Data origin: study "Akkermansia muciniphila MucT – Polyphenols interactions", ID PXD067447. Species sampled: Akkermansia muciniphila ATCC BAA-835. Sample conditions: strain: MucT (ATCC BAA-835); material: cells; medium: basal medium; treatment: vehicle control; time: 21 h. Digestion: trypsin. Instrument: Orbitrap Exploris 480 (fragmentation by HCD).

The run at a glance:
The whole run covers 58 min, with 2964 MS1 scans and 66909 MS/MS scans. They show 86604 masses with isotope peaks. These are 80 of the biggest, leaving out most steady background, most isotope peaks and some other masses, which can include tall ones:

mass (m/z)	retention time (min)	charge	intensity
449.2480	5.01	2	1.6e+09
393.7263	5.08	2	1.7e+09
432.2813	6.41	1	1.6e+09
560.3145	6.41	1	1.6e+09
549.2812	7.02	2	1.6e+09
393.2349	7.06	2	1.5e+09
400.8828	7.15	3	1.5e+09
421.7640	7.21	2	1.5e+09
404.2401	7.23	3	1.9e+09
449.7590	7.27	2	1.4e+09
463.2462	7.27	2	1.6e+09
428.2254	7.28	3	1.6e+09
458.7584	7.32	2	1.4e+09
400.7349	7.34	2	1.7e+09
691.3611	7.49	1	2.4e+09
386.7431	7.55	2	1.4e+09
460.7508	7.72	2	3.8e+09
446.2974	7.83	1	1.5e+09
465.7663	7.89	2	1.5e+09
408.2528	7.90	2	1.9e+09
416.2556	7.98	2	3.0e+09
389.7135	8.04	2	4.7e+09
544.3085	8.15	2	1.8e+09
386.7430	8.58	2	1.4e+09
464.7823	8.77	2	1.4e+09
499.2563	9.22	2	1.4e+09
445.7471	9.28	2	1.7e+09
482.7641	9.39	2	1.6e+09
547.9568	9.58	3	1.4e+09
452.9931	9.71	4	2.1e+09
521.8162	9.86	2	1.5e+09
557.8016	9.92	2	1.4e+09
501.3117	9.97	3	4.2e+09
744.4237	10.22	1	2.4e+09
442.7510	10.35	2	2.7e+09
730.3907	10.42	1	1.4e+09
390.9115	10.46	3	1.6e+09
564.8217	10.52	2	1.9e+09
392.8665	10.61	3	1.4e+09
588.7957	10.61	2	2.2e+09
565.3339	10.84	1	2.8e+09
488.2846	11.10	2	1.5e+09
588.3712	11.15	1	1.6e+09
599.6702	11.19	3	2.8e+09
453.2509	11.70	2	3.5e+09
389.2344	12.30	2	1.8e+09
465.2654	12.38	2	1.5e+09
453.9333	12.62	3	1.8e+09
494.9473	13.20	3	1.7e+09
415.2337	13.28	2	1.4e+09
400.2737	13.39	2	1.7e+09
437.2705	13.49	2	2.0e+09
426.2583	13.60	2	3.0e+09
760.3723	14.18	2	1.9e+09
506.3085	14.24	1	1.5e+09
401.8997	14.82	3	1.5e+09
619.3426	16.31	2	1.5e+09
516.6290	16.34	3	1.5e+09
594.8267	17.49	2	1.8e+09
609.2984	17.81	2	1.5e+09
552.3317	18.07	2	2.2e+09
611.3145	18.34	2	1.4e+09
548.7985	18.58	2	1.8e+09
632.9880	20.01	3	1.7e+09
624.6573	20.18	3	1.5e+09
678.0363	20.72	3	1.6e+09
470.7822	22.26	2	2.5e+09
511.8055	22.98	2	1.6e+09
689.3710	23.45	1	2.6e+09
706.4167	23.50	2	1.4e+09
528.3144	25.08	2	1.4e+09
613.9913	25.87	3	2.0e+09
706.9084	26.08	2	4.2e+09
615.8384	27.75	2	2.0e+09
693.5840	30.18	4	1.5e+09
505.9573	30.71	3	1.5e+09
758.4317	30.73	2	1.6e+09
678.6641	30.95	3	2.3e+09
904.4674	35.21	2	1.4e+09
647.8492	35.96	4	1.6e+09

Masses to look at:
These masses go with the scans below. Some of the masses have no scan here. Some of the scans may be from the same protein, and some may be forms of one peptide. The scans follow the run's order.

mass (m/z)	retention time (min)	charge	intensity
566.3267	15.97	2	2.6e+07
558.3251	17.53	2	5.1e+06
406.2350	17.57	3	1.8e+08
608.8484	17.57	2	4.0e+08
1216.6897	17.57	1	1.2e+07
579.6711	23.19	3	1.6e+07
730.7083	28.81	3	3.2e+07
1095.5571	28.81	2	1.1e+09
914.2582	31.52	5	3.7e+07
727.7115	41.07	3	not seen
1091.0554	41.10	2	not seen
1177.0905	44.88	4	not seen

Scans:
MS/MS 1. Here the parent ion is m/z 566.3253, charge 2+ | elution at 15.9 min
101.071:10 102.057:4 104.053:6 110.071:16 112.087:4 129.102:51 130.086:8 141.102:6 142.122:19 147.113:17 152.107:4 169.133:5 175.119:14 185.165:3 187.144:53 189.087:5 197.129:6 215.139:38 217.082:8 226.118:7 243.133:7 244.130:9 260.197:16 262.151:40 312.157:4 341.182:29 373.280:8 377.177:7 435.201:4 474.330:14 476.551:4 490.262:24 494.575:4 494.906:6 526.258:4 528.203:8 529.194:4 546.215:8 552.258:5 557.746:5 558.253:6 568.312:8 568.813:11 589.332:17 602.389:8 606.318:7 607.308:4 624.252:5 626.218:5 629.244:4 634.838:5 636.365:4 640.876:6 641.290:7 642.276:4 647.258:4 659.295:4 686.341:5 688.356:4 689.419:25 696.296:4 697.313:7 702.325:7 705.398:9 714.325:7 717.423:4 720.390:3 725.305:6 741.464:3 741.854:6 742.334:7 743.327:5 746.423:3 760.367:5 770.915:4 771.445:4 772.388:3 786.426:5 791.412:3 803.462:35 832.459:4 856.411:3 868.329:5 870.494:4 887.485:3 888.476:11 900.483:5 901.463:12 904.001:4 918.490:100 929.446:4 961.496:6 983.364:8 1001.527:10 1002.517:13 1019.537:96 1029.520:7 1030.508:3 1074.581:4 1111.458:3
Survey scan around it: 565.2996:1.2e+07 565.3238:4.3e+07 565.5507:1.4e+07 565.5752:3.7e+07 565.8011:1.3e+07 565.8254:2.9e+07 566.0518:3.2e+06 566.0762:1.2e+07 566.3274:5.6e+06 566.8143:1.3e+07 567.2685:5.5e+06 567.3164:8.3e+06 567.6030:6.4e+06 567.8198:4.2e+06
First choice: unidentified

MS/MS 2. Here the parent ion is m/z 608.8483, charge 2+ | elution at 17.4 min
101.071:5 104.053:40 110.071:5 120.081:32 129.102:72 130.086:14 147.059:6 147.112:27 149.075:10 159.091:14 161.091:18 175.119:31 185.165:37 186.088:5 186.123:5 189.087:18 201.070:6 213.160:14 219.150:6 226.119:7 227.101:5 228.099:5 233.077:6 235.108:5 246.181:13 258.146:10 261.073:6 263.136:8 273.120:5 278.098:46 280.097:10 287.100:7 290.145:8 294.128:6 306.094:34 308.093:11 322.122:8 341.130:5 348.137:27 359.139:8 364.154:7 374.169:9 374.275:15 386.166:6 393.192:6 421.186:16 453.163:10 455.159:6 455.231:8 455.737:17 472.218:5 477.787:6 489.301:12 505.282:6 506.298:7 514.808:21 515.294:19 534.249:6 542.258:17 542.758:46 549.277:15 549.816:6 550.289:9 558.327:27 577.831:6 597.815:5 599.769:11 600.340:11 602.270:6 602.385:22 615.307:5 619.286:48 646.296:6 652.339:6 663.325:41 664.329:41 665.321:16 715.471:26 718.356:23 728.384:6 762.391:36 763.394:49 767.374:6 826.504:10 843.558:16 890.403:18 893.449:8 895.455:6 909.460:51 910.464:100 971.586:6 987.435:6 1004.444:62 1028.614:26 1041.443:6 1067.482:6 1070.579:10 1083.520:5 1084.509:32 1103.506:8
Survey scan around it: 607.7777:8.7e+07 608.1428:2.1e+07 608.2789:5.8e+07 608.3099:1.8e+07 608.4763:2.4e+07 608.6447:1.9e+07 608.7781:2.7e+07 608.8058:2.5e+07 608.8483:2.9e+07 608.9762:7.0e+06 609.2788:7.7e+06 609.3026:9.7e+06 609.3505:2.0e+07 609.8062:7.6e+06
First choice: TSGQQLLDKVK
ID confidence: 99%
Protein: Ice-binding protein C-terminal domain-containing protein (Amuc_0789, B2UQ88)
Peak assignments:
Imm-Q: 101.071
y1-H2O+: 129.102
y1-NH3+: 130.086
y1+: 147.112
a2+: 161.091
b2+: 189.087
b3-H2O+: 228.099
y2+: 246.181
b4+: 374.169
y3+: 374.275
y8-NH3++: 477.787
y4+: 489.301
y9-NH3++: 506.298
y9++: 514.808
y10-NH3++: 549.816
y10++: 558.327
prec-NH3++: 600.340
y5+: 602.385
b6+: 615.307
y6+: 715.471
b7+: 728.384
y7-NH3+: 826.504
y8+: 971.586
y9+: 1028.614
b10+: 1070.579

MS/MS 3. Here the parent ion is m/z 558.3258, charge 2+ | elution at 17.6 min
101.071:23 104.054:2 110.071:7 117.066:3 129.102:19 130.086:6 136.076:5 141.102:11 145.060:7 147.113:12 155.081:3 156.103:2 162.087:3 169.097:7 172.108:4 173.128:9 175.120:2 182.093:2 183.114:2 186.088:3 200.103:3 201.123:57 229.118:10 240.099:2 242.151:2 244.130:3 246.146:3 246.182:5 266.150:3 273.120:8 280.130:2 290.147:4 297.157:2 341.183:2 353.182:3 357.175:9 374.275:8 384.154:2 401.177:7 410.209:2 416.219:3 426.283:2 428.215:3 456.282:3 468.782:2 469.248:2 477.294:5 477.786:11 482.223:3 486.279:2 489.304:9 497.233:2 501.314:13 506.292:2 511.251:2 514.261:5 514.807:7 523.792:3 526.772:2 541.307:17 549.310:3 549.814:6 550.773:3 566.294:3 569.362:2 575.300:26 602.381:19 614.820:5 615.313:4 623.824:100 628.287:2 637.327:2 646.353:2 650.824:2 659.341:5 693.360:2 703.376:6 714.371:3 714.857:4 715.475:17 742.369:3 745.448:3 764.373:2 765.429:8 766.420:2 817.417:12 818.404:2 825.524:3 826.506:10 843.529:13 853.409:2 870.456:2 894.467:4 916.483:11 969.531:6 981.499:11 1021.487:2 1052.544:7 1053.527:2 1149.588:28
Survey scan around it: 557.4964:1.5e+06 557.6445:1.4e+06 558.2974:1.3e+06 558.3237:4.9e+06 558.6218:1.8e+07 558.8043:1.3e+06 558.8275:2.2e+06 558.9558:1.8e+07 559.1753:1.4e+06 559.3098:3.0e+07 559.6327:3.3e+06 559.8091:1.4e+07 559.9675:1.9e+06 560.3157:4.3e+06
Against scan 2, this peptide measures about 101.05 Da lighter. Recurring here: that scan's y1+, y2+, y3+, y4+, y5+, y6+ and y9++. Moved by the same mass: scan 2's b4+ to 273.120 (b3+ here), b6+ to 514.261 (b5+ here), b10+ to 969.531 (b9+ here).
First choice: SGQQLLDKVK
ID confidence: 99%
Protein: Ice-binding protein C-terminal domain-containing protein (Amuc_0789, B2UQ88)
Peak assignments:
Imm-Q: 101.071
a2+: 117.066
y1-H2O+: 129.102
y1-NH3+: 130.086
b2+: 145.060
y1+: 147.113
y2+: 246.182
b3+: 273.120
y3+: 374.275
b4-NH3+: 384.154
b4+: 401.177
int. LDKV: 456.282
y8-H2O++: 477.294
y8-NH3++: 477.786
y4+: 489.304
b5-NH3+: 497.233
y9-NH3++: 506.292
b5+: 514.261
y9++: 514.807
prec-H2O++: 549.310
prec-NH3++: 549.814
y5+: 602.381
y6+: 715.475
b7+: 742.369
y7-H2O+: 825.524
y7-NH3+: 826.506
y7+: 843.529
b8+: 870.456
b9+: 969.531

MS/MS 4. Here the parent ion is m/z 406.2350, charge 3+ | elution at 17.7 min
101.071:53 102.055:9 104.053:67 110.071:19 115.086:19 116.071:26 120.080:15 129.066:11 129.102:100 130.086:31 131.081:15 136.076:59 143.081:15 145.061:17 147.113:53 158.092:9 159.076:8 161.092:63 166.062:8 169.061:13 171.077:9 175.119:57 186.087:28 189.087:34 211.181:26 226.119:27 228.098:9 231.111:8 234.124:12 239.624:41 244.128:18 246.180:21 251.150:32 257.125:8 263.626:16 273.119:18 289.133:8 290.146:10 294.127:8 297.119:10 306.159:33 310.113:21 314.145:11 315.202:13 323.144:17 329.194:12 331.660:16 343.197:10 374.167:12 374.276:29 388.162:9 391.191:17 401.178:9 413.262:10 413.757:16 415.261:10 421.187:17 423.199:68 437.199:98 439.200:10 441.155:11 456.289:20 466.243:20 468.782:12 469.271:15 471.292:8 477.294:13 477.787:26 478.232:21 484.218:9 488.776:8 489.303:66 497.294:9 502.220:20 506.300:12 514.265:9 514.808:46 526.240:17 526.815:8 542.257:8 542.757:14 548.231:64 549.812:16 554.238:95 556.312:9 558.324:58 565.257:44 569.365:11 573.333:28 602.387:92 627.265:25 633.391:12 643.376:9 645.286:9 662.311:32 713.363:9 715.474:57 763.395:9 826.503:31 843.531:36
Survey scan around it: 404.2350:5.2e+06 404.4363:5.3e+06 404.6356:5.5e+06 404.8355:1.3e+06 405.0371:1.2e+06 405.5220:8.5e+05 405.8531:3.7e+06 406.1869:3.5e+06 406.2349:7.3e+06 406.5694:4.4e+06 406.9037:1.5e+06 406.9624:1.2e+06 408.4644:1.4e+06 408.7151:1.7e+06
Same neutral mass as scan 2, at another charge and at about the same time. Recurring here: scan 2's y1+, y2+, y3+, y4+, y5+, y6+, y9++ and y10++.
First choice: TSGQQLLDKVK
ID confidence: 99%
Protein: Ice-binding protein C-terminal domain-containing protein (Amuc_0789, B2UQ88)
Peak assignments:
Imm-Q: 101.071
y1-H2O+: 129.102
y1-NH3+: 130.086
y1+: 147.113
a2+: 161.092
b2-H2O+: 171.077
b2+: 189.087
b3-H2O+: 228.098
y2+: 246.180
int. SGQ: 273.119
int. GQQ: 314.145
int. DKV: 343.197
b4+: 374.167
y3+: 374.276
int. SGQQ: 401.178
y7-H2O++: 413.262
y7-NH3++: 413.757
y4-H2O+: 471.292
y8-H2O++: 477.294
y8-NH3++: 477.787
b5-H2O+: 484.218
y4+: 489.303
b5+: 502.220
y9-NH3++: 506.300
y9++: 514.808
y10-NH3++: 549.812
y10++: 558.324
y5+: 602.387
y6+: 715.474
y7-NH3+: 826.503
y7+: 843.531

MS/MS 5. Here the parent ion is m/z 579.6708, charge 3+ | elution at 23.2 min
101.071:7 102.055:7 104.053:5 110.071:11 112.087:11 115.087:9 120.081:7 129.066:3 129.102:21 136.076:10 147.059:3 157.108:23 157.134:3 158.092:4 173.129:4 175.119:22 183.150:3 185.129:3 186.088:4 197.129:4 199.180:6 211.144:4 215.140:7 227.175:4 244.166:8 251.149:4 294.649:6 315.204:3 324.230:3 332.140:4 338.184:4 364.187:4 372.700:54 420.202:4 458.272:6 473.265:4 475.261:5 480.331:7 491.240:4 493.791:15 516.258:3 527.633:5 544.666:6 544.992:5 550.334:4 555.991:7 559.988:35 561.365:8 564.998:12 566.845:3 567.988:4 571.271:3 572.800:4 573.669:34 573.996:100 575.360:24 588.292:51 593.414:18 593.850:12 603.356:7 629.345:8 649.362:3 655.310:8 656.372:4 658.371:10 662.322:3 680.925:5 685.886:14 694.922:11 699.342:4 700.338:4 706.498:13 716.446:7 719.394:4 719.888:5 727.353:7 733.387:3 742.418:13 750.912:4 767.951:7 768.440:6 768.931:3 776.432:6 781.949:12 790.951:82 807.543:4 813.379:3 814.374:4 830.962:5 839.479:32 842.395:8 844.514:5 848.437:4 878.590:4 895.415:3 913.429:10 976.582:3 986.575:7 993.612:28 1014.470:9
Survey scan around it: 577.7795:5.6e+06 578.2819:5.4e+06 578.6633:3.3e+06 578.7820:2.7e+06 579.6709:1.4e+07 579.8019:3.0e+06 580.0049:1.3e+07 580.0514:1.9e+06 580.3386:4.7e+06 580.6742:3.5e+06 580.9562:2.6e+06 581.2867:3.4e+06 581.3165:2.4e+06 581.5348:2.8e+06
First choice: RPLLLLTADRPAAC[+71.0371]R
ID confidence: 75%
Protein: 2-succinyl-5-enolpyruvyl-6-hydroxy-3-cyclohexene-1-carboxylate synthase (menD, B2UPN5), if the peptide is right
Peak assignments:
Imm-R-NH3: 112.087
y1-H2O+: 157.108
y1-NH3+: 158.092
y1+: 175.119
int. PL-CO: 183.150
int. LT-H2O: 197.129
int. LL-CO: 199.180
int. PL: 211.144
int. LT: 215.140
int. LL: 227.175
y5++: 294.649
int. PLL: 324.230
y2-NH3+: 332.140
y6-NH3++: 364.187
y6++: 372.700
y3+: 420.202
b4+: 480.331
y4+: 491.240
y9++: 516.258
y14+++: 527.633
b10-NH3++: 566.845
y5-NH3+: 571.271
y10++: 572.800
prec-H2O+++: 573.669
prec-NH3+++: 573.996
b10++: 575.360
y5+: 588.292
b5+: 593.414
y11++: 629.345
y12++: 685.886
b13++: 694.922
b6+: 706.498
y13++: 742.418
b14++: 781.949
y14++: 790.951
b7+: 807.543
y7-NH3+: 842.395
b8+: 878.590
y8-NH3+: 913.429
b9-NH3+: 976.582
b9+: 993.612
y9-NH3+: 1014.470

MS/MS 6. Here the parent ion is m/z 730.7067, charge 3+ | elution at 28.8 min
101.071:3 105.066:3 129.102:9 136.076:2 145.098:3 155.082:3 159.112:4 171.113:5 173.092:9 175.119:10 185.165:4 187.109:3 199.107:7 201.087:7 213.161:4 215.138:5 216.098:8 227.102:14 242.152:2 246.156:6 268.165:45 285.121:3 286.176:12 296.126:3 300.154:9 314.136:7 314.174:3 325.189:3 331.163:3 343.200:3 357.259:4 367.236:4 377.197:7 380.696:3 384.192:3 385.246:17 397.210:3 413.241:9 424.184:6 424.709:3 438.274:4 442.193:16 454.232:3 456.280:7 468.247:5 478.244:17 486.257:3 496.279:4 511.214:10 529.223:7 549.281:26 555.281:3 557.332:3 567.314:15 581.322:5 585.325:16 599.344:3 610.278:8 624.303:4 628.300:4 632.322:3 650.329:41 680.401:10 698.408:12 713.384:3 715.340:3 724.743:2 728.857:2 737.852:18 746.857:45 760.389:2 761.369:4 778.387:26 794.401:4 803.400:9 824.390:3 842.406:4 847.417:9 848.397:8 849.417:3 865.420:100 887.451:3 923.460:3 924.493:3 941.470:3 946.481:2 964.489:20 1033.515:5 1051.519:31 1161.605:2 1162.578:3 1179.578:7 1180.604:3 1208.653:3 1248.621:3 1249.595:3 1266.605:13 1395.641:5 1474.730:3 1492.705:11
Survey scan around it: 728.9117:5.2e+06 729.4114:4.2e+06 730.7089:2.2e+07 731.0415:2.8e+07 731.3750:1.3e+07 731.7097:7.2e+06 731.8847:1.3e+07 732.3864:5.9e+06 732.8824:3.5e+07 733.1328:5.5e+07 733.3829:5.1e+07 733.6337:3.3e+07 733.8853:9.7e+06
First choice: ATIVAELPESQSVSQTATMAR
ID confidence: 99%
Protein: Ice-binding protein C-terminal domain-containing protein (Amuc_0789, B2UQ88)
Peak assignments:
Imm-Q: 101.071
a2+: 145.098
b2-H2O+: 155.082
int. SV-CO: 159.112
int. VA: 171.113
b2+: 173.092
y1+: 175.119
int. IV-CO: 185.165
int. SV: 187.109
int. PE-CO: 199.107
int. AE: 201.087
int. IV: 213.161
int. TI: 215.138
int. SQ: 216.098
int. PE: 227.102
y2+: 246.156
b3-H2O+: 268.165
b3+: 286.176
int. PES-H2O: 296.126
int. VAE: 300.154
int. PES: 314.136
b4-H2O+: 367.236
y3+: 377.197
y7-H2O++: 380.696
b4+: 385.246
int. IVAE: 413.241
b5-H2O+: 438.274
int. PESQ: 442.193
b5+: 456.280
y4+: 478.244
int. PESQS: 529.223
y5+: 549.281
a6+: 557.332
b6-H2O+: 567.314
b6+: 585.325
y6-H2O+: 632.322
y6+: 650.329
b7-H2O+: 680.401
b7+: 698.408
y14-H2O++: 737.852
y14++: 746.857
y7+: 778.387
y15++: 803.400
y8-NH3+: 848.397
y8+: 865.420
y9-H2O+: 946.481
y9+: 964.489
y10-H2O+: 1033.515
y10+: 1051.519
y11+: 1179.578
y12-NH3+: 1249.595
y12+: 1266.605
y13+: 1395.641
y14+: 1492.705

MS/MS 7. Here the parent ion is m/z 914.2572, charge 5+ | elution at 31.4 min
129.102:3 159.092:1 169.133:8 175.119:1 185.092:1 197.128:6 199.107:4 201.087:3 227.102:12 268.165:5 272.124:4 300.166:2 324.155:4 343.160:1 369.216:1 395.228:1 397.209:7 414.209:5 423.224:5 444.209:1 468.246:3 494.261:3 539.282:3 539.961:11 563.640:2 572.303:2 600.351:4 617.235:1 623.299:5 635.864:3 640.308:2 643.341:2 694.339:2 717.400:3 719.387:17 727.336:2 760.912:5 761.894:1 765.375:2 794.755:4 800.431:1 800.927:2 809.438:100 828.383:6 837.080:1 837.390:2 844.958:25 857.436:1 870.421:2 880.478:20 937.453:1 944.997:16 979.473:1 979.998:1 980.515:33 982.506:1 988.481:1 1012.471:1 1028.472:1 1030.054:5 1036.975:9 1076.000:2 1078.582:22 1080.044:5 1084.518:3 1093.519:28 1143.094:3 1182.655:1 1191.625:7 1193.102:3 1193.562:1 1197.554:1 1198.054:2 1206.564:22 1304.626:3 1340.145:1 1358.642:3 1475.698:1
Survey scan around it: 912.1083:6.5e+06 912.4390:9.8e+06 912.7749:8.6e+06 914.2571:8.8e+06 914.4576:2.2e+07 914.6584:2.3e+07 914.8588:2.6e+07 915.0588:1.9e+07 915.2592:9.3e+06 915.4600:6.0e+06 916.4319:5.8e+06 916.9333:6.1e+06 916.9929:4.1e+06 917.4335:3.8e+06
First choice: KFTENDLEALFNIYSNEEVNTYLPWFPLTSLEEAAALFK
ID confidence: 20%
Other candidates: AIAEQWGMRYLTIRTAEDFDQLDSLEENSQTLVELIPDR picked at isotope +1, probability 20%
More than one sequence is compatible with the scan.
Peak assignments (best match):
y1-H2O+: 129.102
Imm-W: 159.092
y10+: 1078.582

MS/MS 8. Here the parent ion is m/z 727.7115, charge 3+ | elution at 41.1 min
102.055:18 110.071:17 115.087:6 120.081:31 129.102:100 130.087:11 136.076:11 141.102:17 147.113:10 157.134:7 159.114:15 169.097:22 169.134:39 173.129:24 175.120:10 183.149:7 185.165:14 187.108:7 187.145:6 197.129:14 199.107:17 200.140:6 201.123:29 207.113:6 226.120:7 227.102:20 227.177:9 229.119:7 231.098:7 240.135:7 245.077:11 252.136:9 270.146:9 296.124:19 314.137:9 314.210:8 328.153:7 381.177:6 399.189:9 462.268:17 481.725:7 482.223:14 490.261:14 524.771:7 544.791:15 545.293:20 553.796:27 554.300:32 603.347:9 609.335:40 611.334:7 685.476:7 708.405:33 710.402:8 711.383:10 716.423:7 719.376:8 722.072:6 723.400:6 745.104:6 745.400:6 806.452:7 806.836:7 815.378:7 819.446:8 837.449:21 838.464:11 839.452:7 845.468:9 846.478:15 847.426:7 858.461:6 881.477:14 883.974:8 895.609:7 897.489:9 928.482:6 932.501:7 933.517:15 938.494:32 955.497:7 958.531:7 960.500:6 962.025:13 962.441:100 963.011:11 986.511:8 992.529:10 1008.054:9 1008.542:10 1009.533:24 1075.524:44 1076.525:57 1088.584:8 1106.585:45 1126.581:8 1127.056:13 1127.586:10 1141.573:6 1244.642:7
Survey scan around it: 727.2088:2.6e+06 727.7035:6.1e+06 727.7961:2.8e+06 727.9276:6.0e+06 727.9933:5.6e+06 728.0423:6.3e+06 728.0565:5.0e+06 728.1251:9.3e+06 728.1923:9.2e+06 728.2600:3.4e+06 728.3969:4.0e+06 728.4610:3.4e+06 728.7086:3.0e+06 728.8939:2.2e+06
First choice: FWRDLEDIPATEVFSVTR
ID confidence: 90%
Protein: 2-succinyl-5-enolpyruvyl-6-hydroxy-3-cyclohexene-1-carboxylate synthase (menD, B2UPN5)
Peak assignments:
Imm-E: 102.055
Imm-F: 120.081
y1+: 175.120
int. PAT-H2O: 252.136
int. PAT: 270.146
int. PATE: 399.189
y4+: 462.268
b7++: 481.725
b3+: 490.261
y10-H2O++: 544.791
y10++: 553.796
y10++ isotope: 554.300
y5+: 609.335
y6+: 708.405
y7-H2O+: 819.446
y7+: 837.449
y8+: 938.494
b7+: 962.441
y9+: 1009.533
b8+: 1075.524
b8+ isotope: 1076.525
y10-H2O+: 1088.584
y10+: 1106.585

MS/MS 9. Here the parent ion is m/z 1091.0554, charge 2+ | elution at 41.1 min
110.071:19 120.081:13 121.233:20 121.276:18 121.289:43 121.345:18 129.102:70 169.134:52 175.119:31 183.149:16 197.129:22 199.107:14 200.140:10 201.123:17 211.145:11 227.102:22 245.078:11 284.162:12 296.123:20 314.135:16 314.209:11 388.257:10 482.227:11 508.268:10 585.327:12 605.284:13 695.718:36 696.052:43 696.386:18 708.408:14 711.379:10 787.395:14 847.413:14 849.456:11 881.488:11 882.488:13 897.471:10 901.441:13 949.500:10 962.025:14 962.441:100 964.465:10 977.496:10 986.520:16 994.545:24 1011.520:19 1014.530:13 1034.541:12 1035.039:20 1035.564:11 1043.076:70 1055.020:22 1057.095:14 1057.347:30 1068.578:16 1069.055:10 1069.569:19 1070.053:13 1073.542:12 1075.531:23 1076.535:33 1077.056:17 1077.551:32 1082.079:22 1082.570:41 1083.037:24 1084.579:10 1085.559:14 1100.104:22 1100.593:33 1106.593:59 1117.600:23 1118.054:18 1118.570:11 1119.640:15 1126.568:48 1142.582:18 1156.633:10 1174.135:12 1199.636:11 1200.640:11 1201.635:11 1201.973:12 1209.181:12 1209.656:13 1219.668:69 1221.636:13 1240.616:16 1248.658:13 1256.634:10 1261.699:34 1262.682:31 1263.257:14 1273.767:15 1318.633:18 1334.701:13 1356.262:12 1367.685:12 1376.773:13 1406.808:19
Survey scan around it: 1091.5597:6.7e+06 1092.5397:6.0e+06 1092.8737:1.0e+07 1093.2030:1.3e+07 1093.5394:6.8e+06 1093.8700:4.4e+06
Same neutral mass as scan 8, in a different charge state and at about the same time. Shared peaks include that scan's b7+, b8+, y1+, y6+ and y10+.
First choice: FWRDLEDIPATEVFSVTR
ID confidence: 90%
Protein: 2-succinyl-5-enolpyruvyl-6-hydroxy-3-cyclohexene-1-carboxylate synthase (menD, B2UPN5)
Peak assignments:
Imm-F: 120.081
y1+: 175.119
b4+: 605.284
y6+: 708.408
b6+: 847.413
b7+: 962.441
b8+: 1075.531
y10+: 1106.593
y11+: 1219.668
y12+: 1334.701

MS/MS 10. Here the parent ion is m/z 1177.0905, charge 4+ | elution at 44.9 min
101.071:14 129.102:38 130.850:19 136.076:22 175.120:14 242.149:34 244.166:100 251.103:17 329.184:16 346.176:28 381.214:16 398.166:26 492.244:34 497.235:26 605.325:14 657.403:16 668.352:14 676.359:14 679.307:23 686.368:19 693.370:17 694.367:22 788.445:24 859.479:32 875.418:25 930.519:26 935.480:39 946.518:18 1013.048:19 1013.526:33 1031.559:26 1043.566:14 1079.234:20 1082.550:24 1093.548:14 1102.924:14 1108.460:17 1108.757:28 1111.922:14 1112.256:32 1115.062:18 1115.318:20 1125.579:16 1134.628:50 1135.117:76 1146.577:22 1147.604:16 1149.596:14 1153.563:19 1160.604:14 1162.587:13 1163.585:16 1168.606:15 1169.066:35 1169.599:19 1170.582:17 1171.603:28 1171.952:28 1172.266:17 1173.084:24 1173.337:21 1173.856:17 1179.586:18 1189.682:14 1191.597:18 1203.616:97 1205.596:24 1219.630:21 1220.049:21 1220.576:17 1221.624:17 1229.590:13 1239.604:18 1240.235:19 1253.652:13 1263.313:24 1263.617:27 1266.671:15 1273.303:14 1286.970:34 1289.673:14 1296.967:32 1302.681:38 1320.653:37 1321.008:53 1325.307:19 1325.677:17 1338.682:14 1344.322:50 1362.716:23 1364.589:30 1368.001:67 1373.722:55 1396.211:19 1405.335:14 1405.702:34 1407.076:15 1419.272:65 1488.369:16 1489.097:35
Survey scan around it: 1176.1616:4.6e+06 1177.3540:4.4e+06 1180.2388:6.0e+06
First choice: unidentified

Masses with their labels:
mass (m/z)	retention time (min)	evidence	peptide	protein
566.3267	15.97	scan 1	not assigned	-
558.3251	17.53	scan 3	SGQQLLDKVK	Ice-binding protein C-terminal domain-containing protein (B2UQ88)
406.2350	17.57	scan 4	TSGQQLLDKVK	Ice-binding protein C-terminal domain-containing protein (B2UQ88)
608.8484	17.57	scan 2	TSGQQLLDKVK	Ice-binding protein C-terminal domain-containing protein (B2UQ88)
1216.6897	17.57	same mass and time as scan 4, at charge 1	TSGQQLLDKVK	Ice-binding protein C-terminal domain-containing protein (B2UQ88)
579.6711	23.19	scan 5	RPLLLLTADRPAAC[+71.0371]R (uncertain)	menD, if the peptide is right
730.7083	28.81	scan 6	ATIVAELPESQSVSQTATMAR	Ice-binding protein C-terminal domain-containing protein (B2UQ88)
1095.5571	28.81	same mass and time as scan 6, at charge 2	ATIVAELPESQSVSQTATMAR	Ice-binding protein C-terminal domain-containing protein (B2UQ88)
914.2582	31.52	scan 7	KFTENDLEALFNIYSNEEVNTYLPWFPLTSLEEAAALFK (only a guess)	-
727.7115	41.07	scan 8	FWRDLEDIPATEVFSVTR	menD
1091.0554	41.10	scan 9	FWRDLEDIPATEVFSVTR	menD
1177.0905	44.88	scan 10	not assigned	-

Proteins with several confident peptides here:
- Scans 2, 3, 4 and 6: 3 peptides of Ice-binding protein C-terminal domain-containing protein (Amuc_0789, B2UQ88). These scans cover residues 7-38 of its 217 residues.